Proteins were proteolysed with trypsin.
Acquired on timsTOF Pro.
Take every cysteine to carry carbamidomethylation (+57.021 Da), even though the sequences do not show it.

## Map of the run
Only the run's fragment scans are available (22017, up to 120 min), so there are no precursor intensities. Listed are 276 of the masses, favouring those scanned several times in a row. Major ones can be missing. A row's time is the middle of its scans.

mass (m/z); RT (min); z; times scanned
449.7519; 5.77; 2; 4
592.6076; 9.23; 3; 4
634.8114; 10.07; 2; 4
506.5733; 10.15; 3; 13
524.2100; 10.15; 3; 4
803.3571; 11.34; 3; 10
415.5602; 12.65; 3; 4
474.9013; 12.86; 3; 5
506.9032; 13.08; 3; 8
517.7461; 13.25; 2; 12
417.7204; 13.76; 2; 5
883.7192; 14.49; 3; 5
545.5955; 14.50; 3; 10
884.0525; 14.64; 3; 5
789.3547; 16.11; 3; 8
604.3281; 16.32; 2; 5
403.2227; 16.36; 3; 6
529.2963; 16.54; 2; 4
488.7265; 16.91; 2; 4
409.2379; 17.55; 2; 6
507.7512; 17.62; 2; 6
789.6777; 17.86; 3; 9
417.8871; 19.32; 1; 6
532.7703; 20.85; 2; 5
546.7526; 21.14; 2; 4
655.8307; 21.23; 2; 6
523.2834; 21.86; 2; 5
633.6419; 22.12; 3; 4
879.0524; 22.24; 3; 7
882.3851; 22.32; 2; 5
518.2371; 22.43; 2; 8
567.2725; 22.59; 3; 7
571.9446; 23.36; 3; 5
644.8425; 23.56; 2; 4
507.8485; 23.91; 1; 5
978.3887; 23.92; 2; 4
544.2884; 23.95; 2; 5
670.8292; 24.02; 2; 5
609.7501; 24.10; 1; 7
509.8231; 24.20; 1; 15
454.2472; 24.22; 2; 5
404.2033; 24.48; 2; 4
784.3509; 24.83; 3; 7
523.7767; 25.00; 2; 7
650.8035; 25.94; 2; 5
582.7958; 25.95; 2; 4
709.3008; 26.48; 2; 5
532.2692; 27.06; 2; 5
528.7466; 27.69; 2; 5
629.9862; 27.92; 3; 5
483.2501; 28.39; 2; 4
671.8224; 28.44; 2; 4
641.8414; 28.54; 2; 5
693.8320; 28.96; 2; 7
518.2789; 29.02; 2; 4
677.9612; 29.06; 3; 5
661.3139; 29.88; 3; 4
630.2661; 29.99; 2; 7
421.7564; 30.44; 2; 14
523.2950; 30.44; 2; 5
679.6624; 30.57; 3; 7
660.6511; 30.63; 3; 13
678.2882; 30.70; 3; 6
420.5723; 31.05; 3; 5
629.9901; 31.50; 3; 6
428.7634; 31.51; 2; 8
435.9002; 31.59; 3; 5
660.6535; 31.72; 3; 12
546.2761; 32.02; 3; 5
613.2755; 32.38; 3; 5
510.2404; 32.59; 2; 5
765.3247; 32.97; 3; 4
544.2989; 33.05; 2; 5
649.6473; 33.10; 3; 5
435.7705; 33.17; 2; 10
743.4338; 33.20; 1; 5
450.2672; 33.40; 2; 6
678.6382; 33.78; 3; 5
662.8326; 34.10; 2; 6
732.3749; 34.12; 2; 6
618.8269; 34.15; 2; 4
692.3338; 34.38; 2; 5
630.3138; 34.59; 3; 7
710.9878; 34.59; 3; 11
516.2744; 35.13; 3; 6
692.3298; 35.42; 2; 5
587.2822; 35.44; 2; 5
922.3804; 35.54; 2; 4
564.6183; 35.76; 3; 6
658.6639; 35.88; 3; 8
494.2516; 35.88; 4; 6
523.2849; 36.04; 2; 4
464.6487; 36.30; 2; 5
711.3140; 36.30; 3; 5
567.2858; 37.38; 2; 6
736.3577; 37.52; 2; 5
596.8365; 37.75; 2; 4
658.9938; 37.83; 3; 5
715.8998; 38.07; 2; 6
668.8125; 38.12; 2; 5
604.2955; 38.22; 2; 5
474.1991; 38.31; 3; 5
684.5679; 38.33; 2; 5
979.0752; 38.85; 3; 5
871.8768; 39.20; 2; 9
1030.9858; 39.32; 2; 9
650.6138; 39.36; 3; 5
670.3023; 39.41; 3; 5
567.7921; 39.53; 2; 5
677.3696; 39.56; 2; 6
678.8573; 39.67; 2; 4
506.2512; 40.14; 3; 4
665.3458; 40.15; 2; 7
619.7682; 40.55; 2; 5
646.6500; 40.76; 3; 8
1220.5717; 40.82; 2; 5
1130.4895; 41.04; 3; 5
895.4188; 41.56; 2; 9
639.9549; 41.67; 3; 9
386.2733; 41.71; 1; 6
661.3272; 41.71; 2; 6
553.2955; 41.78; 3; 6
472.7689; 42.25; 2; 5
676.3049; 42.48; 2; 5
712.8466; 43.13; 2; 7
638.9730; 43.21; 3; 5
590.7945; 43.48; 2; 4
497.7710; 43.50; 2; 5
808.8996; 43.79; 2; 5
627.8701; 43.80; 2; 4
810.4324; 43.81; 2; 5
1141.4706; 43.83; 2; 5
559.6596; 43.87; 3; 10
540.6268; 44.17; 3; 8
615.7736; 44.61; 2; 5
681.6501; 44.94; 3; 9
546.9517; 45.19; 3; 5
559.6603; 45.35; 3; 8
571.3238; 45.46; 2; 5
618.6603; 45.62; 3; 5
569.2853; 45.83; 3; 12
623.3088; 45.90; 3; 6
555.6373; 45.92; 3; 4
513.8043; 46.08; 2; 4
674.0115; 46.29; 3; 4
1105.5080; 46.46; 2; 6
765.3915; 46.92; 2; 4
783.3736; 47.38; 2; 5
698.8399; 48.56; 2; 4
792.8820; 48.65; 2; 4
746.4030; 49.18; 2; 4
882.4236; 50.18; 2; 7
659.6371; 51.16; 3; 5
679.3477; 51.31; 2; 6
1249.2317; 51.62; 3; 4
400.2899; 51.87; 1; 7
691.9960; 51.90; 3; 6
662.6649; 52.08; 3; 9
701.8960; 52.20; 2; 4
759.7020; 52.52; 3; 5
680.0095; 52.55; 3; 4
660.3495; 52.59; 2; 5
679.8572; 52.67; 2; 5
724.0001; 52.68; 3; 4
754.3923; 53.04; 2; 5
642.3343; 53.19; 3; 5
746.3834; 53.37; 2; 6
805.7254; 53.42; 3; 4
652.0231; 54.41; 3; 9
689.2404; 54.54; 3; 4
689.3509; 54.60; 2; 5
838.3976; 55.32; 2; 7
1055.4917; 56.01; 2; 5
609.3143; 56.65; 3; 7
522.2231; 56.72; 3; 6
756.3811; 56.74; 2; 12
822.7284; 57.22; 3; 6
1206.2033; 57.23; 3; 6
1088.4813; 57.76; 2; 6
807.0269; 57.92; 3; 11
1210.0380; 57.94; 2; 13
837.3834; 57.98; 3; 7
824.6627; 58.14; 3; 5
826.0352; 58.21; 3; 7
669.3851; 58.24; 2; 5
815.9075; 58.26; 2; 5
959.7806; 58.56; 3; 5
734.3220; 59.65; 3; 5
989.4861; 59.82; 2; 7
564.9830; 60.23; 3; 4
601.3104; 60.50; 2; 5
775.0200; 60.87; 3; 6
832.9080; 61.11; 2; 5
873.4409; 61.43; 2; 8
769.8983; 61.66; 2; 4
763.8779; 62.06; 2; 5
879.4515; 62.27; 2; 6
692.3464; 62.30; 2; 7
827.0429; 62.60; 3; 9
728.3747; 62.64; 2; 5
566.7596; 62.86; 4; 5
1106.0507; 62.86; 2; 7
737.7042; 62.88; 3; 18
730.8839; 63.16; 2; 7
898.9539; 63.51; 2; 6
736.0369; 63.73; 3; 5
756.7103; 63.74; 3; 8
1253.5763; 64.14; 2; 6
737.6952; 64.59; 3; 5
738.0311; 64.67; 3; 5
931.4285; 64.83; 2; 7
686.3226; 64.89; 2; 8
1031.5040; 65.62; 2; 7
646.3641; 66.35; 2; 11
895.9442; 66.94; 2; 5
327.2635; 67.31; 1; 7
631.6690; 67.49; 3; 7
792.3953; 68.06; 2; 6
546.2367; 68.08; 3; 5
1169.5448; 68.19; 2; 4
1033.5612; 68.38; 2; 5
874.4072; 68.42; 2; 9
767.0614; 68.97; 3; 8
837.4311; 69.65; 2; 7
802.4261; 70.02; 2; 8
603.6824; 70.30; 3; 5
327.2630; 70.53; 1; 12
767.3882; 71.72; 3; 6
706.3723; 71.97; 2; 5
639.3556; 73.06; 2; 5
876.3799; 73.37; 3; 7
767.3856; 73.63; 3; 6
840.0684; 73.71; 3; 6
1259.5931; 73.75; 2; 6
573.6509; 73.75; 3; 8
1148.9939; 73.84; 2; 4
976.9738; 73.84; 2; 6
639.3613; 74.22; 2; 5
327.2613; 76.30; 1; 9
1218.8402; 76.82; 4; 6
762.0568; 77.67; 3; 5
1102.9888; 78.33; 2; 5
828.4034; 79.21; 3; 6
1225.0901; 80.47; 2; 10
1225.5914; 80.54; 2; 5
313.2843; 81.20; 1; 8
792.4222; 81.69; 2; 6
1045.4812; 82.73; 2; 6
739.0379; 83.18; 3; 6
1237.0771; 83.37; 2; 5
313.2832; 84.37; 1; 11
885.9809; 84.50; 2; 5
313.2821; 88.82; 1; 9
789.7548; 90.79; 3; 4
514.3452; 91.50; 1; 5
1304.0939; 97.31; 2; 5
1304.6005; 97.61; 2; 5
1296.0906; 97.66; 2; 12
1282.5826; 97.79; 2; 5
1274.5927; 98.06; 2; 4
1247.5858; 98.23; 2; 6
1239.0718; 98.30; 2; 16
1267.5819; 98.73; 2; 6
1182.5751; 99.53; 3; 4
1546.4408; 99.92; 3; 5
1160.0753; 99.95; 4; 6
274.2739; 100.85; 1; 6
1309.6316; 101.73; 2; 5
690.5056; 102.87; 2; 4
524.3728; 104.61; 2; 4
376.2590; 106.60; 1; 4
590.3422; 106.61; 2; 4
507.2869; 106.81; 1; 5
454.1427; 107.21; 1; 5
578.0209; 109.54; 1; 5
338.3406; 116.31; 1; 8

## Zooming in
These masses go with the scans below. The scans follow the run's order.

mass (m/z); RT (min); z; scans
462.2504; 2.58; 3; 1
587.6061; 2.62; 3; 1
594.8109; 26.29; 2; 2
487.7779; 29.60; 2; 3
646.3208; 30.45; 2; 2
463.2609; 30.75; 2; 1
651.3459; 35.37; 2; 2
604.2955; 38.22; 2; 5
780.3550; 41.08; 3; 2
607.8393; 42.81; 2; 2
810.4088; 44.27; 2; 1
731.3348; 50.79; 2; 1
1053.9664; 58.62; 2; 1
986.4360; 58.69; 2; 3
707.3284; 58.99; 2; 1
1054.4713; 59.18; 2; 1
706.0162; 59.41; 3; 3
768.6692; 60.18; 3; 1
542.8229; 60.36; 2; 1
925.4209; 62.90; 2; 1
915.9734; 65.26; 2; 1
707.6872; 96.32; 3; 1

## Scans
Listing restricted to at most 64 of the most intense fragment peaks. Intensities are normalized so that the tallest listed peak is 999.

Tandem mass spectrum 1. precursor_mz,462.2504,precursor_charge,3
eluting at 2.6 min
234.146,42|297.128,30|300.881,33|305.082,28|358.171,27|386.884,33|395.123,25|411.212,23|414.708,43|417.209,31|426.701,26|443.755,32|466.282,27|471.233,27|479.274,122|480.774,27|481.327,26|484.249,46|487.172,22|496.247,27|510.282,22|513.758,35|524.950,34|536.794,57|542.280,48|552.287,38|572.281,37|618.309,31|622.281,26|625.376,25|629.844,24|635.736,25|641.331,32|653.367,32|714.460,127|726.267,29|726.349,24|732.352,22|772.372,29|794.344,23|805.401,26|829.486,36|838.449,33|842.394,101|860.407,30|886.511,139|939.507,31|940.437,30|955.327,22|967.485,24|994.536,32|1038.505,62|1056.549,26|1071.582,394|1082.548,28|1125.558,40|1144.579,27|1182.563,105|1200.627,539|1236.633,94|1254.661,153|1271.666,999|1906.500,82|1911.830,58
Call: IAENAGDRKPVSK
Probability: 99%
Annotated peaks: y12 = 1271.666, y11 = 1200.627, y10 = 1071.582, y12-NH3 = 1254.661, y8 = 886.511, y6 = 714.460, y9²⁺ = 479.274, y2 = 234.146, y7 = 829.486, y8²⁺ = 443.755

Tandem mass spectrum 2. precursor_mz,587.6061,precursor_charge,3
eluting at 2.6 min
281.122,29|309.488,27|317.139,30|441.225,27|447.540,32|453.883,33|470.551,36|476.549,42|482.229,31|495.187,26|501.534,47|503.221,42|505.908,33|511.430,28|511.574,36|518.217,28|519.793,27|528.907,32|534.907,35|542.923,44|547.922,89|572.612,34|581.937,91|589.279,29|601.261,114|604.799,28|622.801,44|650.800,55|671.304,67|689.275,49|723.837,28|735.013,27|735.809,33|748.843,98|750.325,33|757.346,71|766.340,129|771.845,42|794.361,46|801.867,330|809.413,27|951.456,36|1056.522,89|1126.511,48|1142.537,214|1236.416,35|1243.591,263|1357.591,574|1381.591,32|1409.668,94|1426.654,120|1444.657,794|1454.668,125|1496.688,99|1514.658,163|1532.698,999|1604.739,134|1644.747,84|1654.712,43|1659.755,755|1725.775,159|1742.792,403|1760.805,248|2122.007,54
Call: TGASSNTSSSSRAYAASR
Probability: 90%
Annotated peaks: y14 = 1444.657, y17 = 1659.755, b14 = 1357.591, y16²⁺ = 801.867, y12 = 1243.591, parent = 1760.805, y11 = 1142.537, y15-NH3 = 1514.658, y15²⁺ = 766.340, y14-H2O = 1426.654, b7-H2O = 601.261, parent-NH3³⁺ = 581.937, y15-H2O²⁺ = 757.346, b8-NH3 = 689.275, y9-NH3 = 951.456, b16²⁺ = 750.325, b4 = 317.139, b6 = 518.217, y8²⁺ = 441.225

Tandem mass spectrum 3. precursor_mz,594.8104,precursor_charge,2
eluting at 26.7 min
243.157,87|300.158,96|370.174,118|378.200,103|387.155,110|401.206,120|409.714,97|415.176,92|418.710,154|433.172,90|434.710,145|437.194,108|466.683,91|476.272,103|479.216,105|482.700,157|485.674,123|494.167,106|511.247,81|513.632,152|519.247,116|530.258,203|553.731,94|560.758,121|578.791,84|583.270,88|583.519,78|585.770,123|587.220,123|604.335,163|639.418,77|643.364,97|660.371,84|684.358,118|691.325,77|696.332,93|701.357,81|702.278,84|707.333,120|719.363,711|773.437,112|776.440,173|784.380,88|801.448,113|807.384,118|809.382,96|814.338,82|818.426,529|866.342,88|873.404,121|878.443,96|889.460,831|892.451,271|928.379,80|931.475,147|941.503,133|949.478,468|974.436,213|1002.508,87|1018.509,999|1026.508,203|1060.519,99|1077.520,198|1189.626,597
Call: AVEAVDQSITR
Probability: 99%
Annotated peaks: y9 = 1018.509, y8 = 889.460, y6 = 719.363, y7 = 818.426, y5 = 604.335, y7-NH3²⁺ = 401.206, y4 = 476.272, y7²⁺ = 409.714, b3 = 300.158, internal EAVD = 415.176, y6-H2O = 701.357

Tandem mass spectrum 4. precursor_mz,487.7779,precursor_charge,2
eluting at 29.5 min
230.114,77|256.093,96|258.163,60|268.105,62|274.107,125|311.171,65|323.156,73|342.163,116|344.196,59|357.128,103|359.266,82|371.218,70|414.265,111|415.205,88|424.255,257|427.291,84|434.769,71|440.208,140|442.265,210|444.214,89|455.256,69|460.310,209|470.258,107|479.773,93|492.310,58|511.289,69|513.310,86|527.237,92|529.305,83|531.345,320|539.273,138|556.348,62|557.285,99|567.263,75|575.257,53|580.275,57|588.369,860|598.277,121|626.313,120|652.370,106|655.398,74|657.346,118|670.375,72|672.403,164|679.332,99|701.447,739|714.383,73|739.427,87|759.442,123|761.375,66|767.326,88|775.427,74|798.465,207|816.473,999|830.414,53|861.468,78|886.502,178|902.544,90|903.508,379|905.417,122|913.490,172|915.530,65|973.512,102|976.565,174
Call: ASDLGATVIK
Probability: 99%
Annotated peaks: y8 = 816.473, y6 = 588.369, y7 = 701.447, y9 = 903.508, y5 = 531.345, y4 = 460.310, y8-H2O = 798.465, y9-NH3 = 886.502, b3 = 274.107, b7-H2O = 598.277, b3-H2O = 256.093, b5 = 444.214, y3 = 359.266, internal GAT = 230.114

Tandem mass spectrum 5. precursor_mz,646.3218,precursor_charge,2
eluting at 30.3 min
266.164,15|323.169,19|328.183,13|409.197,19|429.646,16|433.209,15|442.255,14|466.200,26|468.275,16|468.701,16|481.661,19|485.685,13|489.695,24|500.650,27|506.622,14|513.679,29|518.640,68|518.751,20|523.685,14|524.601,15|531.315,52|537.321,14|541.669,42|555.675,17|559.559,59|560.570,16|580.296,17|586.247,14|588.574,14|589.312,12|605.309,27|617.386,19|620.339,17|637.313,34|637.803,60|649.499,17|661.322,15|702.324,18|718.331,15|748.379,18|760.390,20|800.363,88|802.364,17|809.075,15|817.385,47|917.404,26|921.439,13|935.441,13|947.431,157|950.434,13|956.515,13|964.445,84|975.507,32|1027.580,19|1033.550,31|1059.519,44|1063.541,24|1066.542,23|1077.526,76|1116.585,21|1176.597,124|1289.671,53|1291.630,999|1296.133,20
Call: DVLFGDDARQR
Probability: 75%
Annotated peaks: parent = 1291.630, y8-NH3 = 947.431, y10 = 1176.597, y7-NH3 = 800.363, y8 = 964.445, y9 = 1077.526, parent-NH3²⁺ = 637.803, y7 = 817.385, y9-H2O = 1059.519, parent-H2O²⁺ = 637.313, y5²⁺ = 323.169, y7²⁺ = 409.197, y10-NH3²⁺ = 580.296, y3-NH3 = 442.255, b3 = 328.183

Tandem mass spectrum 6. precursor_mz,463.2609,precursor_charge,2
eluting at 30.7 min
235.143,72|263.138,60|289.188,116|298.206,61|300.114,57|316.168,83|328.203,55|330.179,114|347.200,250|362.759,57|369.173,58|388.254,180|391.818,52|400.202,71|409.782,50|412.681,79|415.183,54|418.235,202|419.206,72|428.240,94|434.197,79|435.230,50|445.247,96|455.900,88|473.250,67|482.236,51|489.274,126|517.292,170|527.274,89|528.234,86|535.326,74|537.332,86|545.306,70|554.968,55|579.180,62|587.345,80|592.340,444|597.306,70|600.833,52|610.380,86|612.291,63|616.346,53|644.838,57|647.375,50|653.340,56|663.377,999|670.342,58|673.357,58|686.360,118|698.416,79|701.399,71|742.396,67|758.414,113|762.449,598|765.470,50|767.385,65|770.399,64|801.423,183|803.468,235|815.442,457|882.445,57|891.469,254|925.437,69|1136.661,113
Call: YVAGFVAAK
Probability: 99%
Annotated peaks: y7 = 663.377, y8 = 762.449, y6 = 592.340, y4 = 388.254, y3 = 289.188, b3-H2O = 316.168, y5 = 535.326, a2 = 235.143, b2 = 263.138

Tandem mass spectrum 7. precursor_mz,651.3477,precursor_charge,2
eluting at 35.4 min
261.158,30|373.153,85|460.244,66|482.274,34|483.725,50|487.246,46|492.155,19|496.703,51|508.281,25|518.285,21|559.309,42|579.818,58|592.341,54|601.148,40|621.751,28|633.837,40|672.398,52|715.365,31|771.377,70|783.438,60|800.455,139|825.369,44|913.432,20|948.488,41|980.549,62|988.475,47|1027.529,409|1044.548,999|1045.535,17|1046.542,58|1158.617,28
Call: GSIPM[+15.9949]QLVQANK
Probability: 99%
Annotated peaks: y9 = 1044.548, y9-NH3 = 1027.529, y7 = 800.455, internal PM[+15.9949]Q = 373.153, y4 = 460.244, y9-CH4SO = 980.549, y7-NH3 = 783.438, y6 = 672.398, y5 = 559.309, y2 = 261.158

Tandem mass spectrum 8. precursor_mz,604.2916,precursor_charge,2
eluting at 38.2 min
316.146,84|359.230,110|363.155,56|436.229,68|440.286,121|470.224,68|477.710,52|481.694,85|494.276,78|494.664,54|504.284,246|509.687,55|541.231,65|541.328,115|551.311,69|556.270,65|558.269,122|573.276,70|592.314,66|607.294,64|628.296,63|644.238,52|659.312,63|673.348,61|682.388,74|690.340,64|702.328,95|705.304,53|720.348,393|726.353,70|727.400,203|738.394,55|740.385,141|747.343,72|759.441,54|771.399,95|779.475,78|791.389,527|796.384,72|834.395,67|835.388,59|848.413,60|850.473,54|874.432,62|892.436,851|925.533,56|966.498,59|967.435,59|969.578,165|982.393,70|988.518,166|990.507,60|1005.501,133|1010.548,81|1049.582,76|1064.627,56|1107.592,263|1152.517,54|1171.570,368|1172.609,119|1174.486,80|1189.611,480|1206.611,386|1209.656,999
Call: DSLTADTPM[+15.9949]IK
Probability: 90%
Annotated peaks: y8 = 892.436, y7 = 791.389, y6 = 720.348, y4 = 504.284, y9 = 1005.501, y4-CH4SO = 440.286, y5-CH4SO = 541.328, b3 = 316.146, b5-H2O = 470.224, y8-H2O = 874.432

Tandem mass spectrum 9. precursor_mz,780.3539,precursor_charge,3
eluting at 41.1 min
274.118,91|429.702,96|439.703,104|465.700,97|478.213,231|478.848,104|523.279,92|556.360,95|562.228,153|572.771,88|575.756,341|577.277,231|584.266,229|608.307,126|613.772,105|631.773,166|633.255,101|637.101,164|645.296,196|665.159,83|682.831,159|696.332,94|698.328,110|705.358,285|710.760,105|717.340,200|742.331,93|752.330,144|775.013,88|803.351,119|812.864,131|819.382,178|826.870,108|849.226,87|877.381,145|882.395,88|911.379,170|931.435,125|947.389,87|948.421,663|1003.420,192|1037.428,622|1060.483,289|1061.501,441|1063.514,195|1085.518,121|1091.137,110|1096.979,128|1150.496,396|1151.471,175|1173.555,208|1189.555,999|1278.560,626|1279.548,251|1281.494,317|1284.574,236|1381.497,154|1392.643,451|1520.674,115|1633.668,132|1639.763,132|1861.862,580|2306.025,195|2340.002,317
Call: KM[+15.9949]IEAGACCIQIENQVSDEK
Probability: 90%
Annotated peaks: y10 = 1189.555, y8 = 948.421, b11 = 1278.560, b9 = 1037.428, b16 = 1861.862, y9 = 1061.501, b10 = 1150.496, b10²⁺ = 575.756, y4 = 478.213, y5 = 577.277, y7 = 819.382, b8 = 877.381, b13-NH3²⁺ = 752.330, b19²⁺ = 1096.979, b16²⁺ = 931.435, y13-NH3²⁺ = 803.351, b13 = 1520.674, b12²⁺ = 696.332

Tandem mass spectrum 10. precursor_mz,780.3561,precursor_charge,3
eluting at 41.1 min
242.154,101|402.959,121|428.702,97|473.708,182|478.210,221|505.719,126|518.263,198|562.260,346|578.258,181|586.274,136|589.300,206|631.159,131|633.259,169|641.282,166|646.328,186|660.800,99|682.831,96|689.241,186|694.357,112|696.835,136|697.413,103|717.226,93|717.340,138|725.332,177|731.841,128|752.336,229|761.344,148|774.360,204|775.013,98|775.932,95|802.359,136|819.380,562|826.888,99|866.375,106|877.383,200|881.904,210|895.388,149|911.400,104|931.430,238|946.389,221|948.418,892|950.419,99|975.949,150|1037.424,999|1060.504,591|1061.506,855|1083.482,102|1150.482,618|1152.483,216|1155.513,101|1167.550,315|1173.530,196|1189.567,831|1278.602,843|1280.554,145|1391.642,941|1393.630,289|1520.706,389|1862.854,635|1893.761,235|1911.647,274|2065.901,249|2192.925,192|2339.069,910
Same precursor as scan 9 and at about the same time. Shared peaks include that scan's b9, b13, b16²⁺, y4, y7, y8, y9 and y10.
Call: KM[+15.9949]IEAGACCIQIENQVSDEK
Probability: 99%
Annotated peaks: b9 = 1037.424, b12 = 1391.642, parent = 2339.069, y8 = 948.418, y9 = 1061.506, y10 = 1189.567, y7 = 819.380, b13 = 1520.706, b16²⁺ = 931.430, b13-NH3²⁺ = 752.336, y4 = 478.210, b15²⁺ = 881.904, b5 = 589.300, parent-H2O³⁺ = 774.360, b8 = 877.383, b4 = 518.263, b19 = 2192.925, b6 = 646.328, y17²⁺ = 975.949, y7-NH3 = 802.359, y10-H2O²⁺ = 586.274, y12²⁺ = 731.841, y16²⁺ = 911.400

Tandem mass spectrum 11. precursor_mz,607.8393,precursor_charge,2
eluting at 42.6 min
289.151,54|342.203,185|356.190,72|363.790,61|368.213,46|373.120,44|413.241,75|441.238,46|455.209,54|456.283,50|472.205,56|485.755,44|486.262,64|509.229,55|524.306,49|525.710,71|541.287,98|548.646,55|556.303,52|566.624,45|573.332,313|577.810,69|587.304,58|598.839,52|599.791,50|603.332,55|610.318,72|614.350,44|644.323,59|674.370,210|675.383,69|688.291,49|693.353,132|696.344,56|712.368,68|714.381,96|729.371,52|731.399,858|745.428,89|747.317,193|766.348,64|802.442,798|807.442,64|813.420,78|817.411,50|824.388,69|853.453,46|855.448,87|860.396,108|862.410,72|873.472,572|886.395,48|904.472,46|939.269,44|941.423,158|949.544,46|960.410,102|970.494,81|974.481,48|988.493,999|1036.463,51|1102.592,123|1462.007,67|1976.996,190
Call: LLDAAGTSIPTR
Probability: 99%
Annotated peaks: y10 = 988.493, y7 = 731.399, y8 = 802.442, y9 = 873.472, y5 = 573.332, y6 = 674.370, b3 = 342.203, b6 = 541.287, y7-NH3 = 714.381, y9-H2O = 855.448, y10-H2O = 970.494, b4 = 413.241, y3-NH3 = 356.190, b8 = 729.371, y5-NH3 = 556.303, parent-H2O²⁺ = 598.839, y10-H2O²⁺ = 485.755

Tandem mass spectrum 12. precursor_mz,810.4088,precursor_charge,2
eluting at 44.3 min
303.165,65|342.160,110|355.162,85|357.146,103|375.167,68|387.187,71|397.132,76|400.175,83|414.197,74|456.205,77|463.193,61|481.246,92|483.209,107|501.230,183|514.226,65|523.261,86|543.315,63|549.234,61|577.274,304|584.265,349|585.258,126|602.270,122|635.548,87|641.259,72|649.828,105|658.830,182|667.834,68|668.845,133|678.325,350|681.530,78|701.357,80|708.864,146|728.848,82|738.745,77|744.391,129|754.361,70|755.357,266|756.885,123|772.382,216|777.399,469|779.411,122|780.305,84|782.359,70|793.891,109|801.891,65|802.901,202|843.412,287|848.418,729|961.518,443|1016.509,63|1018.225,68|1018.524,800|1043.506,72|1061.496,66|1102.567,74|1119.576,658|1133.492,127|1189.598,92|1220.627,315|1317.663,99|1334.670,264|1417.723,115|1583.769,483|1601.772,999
Call: ADVNTTGLAVTDDTVK
Probability: 99%
Annotated peaks: y10 = 1018.524, y8 = 848.418, y11 = 1119.576, y7 = 777.399, y9 = 961.518, y6 = 678.325, b6-H2O = 584.265, y12 = 1220.627, y5 = 577.274, b9 = 843.412, b8-NH3 = 755.357, y13 = 1334.670, b8 = 772.382, b5 = 501.230, y13-H2O²⁺ = 658.830, y14-NH3²⁺ = 708.864, b6-NH3 = 585.258, b6 = 602.270, b5-H2O = 483.209, y13-NH3 = 1317.663, b4 = 400.175, y11-NH3 = 1102.567, internal AVTD = 387.187, b8-H2O = 754.361, y13²⁺ = 667.834, parent-NH3²⁺ = 801.891

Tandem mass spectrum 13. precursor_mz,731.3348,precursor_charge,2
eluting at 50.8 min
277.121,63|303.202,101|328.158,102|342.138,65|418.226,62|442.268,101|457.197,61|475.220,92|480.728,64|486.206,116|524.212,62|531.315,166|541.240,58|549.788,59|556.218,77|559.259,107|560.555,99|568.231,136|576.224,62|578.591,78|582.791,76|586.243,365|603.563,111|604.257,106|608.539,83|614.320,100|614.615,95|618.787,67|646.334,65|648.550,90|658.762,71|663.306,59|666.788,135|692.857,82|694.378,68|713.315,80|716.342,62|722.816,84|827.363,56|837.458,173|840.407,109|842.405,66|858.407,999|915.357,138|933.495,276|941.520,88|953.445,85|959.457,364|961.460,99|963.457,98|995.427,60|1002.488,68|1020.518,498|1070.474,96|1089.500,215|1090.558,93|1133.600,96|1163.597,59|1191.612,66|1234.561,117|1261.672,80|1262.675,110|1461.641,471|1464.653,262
Call: EPFETPDDLN[+0.9840]GVK
Probability: 98%
Annotated peaks: y8 = 858.407, b5-H2O = 586.243, y9 = 959.457, y5 = 531.315, y8-H2O = 840.407, b5 = 604.257, y3 = 303.202, y10-H2O = 1070.474, parent-NH3²⁺ = 722.816, internal PDDLN[+0.9840] = 556.218, y6 = 646.334, y4 = 418.226

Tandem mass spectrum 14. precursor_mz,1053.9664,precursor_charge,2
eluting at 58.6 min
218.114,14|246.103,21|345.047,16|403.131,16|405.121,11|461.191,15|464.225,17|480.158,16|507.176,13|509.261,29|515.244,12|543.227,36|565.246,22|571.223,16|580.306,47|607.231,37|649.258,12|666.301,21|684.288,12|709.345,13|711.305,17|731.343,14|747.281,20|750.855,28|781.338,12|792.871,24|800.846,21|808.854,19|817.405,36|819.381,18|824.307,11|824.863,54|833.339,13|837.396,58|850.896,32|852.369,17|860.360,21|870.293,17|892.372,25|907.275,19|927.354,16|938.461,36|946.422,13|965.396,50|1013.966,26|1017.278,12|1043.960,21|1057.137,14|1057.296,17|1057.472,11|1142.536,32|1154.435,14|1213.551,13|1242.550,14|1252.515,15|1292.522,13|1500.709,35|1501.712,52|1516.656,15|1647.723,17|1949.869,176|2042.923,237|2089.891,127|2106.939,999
Call: SASVDM[+15.9949]PFNGFTQEAYAQK
Probability: 90%
Annotated peaks: parent = 2106.939, y7 = 837.396, y13 13C = 1501.712, b9 = 965.396, y5 = 580.306, b6 = 607.231, y8 = 938.461, y13 = 1500.709, y10 = 1142.536, y4 = 509.261, y13²⁺ = 750.855, b3 = 246.103, y7-H2O = 819.381, y14 = 1647.723, b12-H2O = 1252.515, a3 = 218.114, y6 = 709.345, b8-H2O = 833.339

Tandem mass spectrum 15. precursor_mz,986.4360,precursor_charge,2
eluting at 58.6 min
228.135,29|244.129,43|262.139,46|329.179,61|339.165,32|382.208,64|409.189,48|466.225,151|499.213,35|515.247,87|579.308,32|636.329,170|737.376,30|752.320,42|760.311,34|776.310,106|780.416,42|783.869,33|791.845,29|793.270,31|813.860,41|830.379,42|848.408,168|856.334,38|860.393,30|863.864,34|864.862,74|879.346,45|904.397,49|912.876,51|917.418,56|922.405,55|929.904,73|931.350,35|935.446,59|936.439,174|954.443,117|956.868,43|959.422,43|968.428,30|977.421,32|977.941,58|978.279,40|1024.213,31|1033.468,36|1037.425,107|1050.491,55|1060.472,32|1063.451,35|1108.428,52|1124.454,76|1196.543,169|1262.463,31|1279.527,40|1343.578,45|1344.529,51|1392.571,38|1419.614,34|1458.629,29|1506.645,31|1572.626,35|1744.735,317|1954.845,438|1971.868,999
Call: NITADNM[+15.9949]FNSPDGIGFDK
Probability: 99%
Annotated peaks: parent = 1971.868, y16 = 1744.735, y6 = 636.329, y11 = 1196.543, y8 = 848.408, y4 = 466.225, b9 = 1037.425, b7 = 776.310, b5 = 515.247, b10 = 1124.454, b4-H2O = 382.208, b3 = 329.179, y9 = 935.446, y9-H2O = 917.418, y2 = 262.139, y12 = 1343.578, y2-H2O = 244.129, y14 = 1572.626, y16-H2O²⁺ = 863.864, y5 = 579.308, parent-H2O²⁺ = 977.421, b14 = 1506.645, b2 = 228.135

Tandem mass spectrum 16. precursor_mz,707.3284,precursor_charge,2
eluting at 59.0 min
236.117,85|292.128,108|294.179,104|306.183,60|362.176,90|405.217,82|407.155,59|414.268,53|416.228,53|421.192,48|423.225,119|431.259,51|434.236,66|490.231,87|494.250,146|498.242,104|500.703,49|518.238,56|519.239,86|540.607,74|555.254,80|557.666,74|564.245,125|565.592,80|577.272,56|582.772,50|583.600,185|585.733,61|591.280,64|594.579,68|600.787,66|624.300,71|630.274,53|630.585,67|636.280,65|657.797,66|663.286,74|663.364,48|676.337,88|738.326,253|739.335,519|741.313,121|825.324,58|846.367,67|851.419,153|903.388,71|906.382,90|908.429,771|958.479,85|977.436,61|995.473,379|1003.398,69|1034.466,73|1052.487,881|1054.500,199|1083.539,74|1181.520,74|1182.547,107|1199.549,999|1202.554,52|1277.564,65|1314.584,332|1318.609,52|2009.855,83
Call: VDFGSGIDEAEFK
Probability: 99%
Annotated peaks: y11 = 1199.549, y10 = 1052.487, y8 = 908.429, y9 = 995.473, y12 = 1314.584, y6 = 738.326, y7 = 851.419, y3 = 423.225, internal FGS = 292.128, y11-NH3 = 1182.547, y9²⁺ = 498.242, y2 = 294.179, b3 = 362.176, b7 = 676.337, y3-H2O = 405.217, y10-H2O = 1034.466, y12²⁺ = 657.797, y11-H2O²⁺ = 591.280, internal DFGS = 407.155, y10-NH3²⁺ = 518.238

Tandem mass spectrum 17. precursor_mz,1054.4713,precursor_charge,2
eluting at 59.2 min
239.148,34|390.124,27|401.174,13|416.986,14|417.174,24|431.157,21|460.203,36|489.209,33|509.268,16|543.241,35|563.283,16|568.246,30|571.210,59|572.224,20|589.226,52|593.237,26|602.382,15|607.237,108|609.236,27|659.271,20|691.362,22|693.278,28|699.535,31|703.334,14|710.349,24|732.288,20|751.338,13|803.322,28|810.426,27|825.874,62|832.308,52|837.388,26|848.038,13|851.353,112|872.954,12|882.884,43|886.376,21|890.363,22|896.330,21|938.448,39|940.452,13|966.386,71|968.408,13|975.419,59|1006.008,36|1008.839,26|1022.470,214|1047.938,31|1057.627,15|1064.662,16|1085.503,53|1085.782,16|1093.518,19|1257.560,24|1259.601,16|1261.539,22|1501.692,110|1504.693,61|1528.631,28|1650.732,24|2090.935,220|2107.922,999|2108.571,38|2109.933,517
Relative to scan 14, this peptide measures about 1.01 Da heavier. Shared peaks include that scan's b6, y4, y7 and y8. Moved by the same mass: scan 14's b9 to 966.386, y13 to 1501.692.
Call: SASVDM[+15.9949]PFN[+0.9840]GFTQEAYAQK
Probability: 75%
Annotated peaks: parent = 2107.922, b8 = 851.353, y13 = 1501.692, b6 = 607.237, b9 = 966.386, y17²⁺ = 975.419, y9 = 1085.503, b6-H2O = 589.226, y8 = 938.448, b5 = 460.203, b6-CH4SO = 543.241, b14 = 1528.631, y7 = 837.388, y11 = 1257.560, y5-NH3 = 563.283, y4 = 509.268, y13²⁺ = 751.338

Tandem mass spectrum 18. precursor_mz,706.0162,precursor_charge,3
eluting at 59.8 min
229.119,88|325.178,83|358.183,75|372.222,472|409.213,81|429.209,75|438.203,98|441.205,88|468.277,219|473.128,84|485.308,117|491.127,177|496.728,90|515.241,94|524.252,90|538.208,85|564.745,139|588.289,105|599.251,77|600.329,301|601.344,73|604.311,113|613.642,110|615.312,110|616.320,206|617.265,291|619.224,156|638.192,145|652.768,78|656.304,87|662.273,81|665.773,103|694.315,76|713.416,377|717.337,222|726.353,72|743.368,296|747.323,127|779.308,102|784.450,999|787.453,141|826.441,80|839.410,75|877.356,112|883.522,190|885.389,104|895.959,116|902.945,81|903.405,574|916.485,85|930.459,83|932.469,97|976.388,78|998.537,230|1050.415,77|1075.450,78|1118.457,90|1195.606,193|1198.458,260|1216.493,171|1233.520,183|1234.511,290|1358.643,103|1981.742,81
Call: VGTPLM[+15.9949]QCSQDVAIDLPQK
Probability: 99%
Annotated peaks: y7 = 784.450, b8 = 903.405, y3 = 372.222, y6 = 713.416, y5 = 600.329, b7 = 743.368, y9 = 998.537, b5 = 468.277, y11-H2O = 1195.606, y8 = 883.522, b11 = 1233.520, b11-NH3 = 1216.493, y4 = 485.308, b6 = 615.312, b8-H2O = 885.389, internal ID = 229.119, b7-NH3 = 726.353

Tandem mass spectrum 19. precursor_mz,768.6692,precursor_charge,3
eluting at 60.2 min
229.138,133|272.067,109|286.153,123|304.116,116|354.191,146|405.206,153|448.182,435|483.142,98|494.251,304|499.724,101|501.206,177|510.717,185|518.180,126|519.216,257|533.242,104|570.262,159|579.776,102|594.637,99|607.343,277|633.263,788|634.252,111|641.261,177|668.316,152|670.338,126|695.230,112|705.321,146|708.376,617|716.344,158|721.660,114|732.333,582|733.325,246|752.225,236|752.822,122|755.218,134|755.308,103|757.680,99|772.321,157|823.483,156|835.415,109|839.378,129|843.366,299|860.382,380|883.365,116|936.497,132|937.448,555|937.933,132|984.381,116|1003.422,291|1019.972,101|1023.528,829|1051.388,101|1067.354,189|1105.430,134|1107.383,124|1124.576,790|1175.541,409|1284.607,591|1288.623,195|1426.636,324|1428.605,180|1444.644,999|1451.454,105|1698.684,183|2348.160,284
Call: M[+15.9949]TQAANVQCCTSDITLAEFK
Probability: 99%
Annotated peaks: y12 = 1444.644, y9 = 1023.528, y10 = 1124.576, b6 = 633.263, y6 = 708.376, y11 = 1284.607, b7 = 732.333, b4 = 448.182, b8 = 860.382, y12-H2O = 1426.636, y4 = 494.251, b8-NH3 = 843.366, y5 = 607.343, b5 = 519.216, b5-H2O = 501.206, y3-H2O = 405.206, y8 = 936.497, y18-NH3²⁺ = 1019.972

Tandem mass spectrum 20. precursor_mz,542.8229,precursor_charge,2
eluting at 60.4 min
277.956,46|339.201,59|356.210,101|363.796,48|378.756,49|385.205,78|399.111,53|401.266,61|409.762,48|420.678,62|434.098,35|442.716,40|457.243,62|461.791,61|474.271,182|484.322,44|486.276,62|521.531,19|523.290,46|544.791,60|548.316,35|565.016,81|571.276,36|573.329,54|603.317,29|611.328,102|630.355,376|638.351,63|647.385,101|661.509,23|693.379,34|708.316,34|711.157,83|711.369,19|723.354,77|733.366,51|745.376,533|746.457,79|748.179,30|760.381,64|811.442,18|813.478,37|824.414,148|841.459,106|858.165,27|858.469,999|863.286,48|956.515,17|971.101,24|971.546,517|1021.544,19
Call: LLLDGVGIER
Probability: 99%
Annotated peaks: y8 = 858.469, y7 = 745.376, y9 = 971.546, y6 = 630.355, y4 = 474.271, internal LDGV = 385.205, y4-NH3 = 457.243, y9²⁺ = 486.276, y5 = 573.329

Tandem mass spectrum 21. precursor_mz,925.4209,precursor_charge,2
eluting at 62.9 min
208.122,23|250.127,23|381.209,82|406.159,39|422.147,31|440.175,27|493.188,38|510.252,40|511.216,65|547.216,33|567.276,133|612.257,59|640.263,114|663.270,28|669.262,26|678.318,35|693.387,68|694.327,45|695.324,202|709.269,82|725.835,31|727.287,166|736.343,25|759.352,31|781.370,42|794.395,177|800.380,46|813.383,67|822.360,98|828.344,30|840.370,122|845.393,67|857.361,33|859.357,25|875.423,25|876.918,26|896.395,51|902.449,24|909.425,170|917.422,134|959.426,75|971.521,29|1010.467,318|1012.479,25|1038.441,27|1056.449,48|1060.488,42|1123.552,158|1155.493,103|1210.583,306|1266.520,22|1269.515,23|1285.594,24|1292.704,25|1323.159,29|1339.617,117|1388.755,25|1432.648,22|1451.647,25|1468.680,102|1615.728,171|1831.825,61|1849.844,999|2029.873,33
Call: YAFEESLTDVQGEYAK
Probability: 99%
Annotated peaks: parent = 1849.844, y9 = 1010.467, y11 = 1210.583, y6 = 695.324, y7 = 794.395, y14 = 1615.728, y8 = 909.425, b6 = 727.287, y10 = 1123.552, y5 = 567.276, b7 = 840.370, y12 = 1339.617, b5 = 640.263, b10 = 1155.493, y13 = 1468.680, b7-H2O = 822.360, y3 = 381.209, b6-H2O = 709.269, b4 = 511.216, a5 = 612.257, b9 = 1056.449, y4 = 510.252, internal FEE = 406.159, internal FEES = 493.188, y13-H2O²⁺ = 725.835, b9-H2O = 1038.441, b13-H2O = 1451.647, b11-NH3 = 1266.520

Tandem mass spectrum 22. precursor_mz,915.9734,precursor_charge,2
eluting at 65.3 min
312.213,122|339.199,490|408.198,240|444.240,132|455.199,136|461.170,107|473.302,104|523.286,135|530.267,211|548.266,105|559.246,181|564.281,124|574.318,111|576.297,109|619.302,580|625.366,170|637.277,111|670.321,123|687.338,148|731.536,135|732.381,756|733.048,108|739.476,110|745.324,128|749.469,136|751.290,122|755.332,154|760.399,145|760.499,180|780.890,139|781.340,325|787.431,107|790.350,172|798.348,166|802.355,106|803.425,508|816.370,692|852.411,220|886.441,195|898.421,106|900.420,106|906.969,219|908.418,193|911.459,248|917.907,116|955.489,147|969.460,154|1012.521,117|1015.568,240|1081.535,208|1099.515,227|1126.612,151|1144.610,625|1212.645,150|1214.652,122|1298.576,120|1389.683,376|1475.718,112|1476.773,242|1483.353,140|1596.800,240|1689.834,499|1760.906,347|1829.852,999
Call: AATISDQEVIALADQSAK
Probability: 90%
Annotated peaks: y7 = 732.381, b8 = 816.370, y11 = 1144.610, y6 = 619.302, y8 = 803.425, b4-H2O = 339.199, b16-NH3 = 1596.800, y10 = 1015.568, parent-H2O²⁺ = 906.969, y5-H2O = 530.267, b11-H2O = 1081.535, b8-H2O = 798.348, y11-H2O = 1126.612, b12 = 1212.645, b7 = 687.338, b5 = 444.240, b9-NH3 = 898.421, y5 = 548.266

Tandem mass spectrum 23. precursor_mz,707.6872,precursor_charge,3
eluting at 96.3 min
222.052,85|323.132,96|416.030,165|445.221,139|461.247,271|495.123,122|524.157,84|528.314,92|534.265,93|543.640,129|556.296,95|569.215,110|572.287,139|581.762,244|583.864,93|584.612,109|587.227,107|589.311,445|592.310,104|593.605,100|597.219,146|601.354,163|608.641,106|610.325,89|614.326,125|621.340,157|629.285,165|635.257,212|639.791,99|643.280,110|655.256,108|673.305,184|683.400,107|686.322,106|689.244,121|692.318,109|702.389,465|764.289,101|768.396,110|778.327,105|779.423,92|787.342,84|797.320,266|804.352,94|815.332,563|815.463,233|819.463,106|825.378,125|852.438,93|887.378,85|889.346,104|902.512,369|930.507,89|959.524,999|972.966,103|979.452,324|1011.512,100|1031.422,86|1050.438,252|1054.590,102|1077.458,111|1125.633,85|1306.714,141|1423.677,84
Call: AAEEGELDYALGSLIQWGAK
Probability: 90%
Annotated peaks: y9 = 959.524, b8 = 815.332, y6 = 702.389, y5 = 589.311, y8 = 902.512, y4 = 461.247, b8-H2O = 797.320, y7 = 815.463, y12 = 1306.714, y5-NH3 = 572.287, b6-H2O = 569.215, b6 = 587.227, y10-H2O = 1054.590, y16-NH3²⁺ = 852.438, b10-H2O = 1031.422, y11-H2O = 1125.633, a8 = 787.342

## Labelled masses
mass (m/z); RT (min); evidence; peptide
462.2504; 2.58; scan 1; IAENAGDRKPVSK
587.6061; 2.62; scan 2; TGASSNTSSSSRAYAASR
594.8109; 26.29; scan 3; AVEAVDQSITR
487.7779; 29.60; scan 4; ASDLGATVIK
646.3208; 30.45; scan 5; DVLFGDDARQR (uncertain)
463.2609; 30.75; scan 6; YVAGFVAAK
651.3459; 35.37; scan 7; GSIPM[+15.9949]QLVQANK
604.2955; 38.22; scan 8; DSLTADTPM[+15.9949]IK
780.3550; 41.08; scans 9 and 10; KM[+15.9949]IEAGACCIQIENQVSDEK
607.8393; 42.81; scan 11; LLDAAGTSIPTR
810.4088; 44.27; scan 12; ADVNTTGLAVTDDTVK
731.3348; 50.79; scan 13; EPFETPDDLN[+0.9840]GVK
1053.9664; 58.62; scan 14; SASVDM[+15.9949]PFNGFTQEAYAQK
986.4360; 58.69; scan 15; NITADNM[+15.9949]FNSPDGIGFDK
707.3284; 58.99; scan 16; VDFGSGIDEAEFK
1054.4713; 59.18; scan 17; SASVDM[+15.9949]PFN[+0.9840]GFTQEAYAQK (uncertain)
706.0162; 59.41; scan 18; VGTPLM[+15.9949]QCSQDVAIDLPQK
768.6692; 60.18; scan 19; M[+15.9949]TQAANVQCCTSDITLAEFK
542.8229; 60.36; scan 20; LLLDGVGIER
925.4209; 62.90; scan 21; YAFEESLTDVQGEYAK
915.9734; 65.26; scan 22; AATISDQEVIALADQSAK
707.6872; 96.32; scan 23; AAEEGELDYALGSLIQWGAK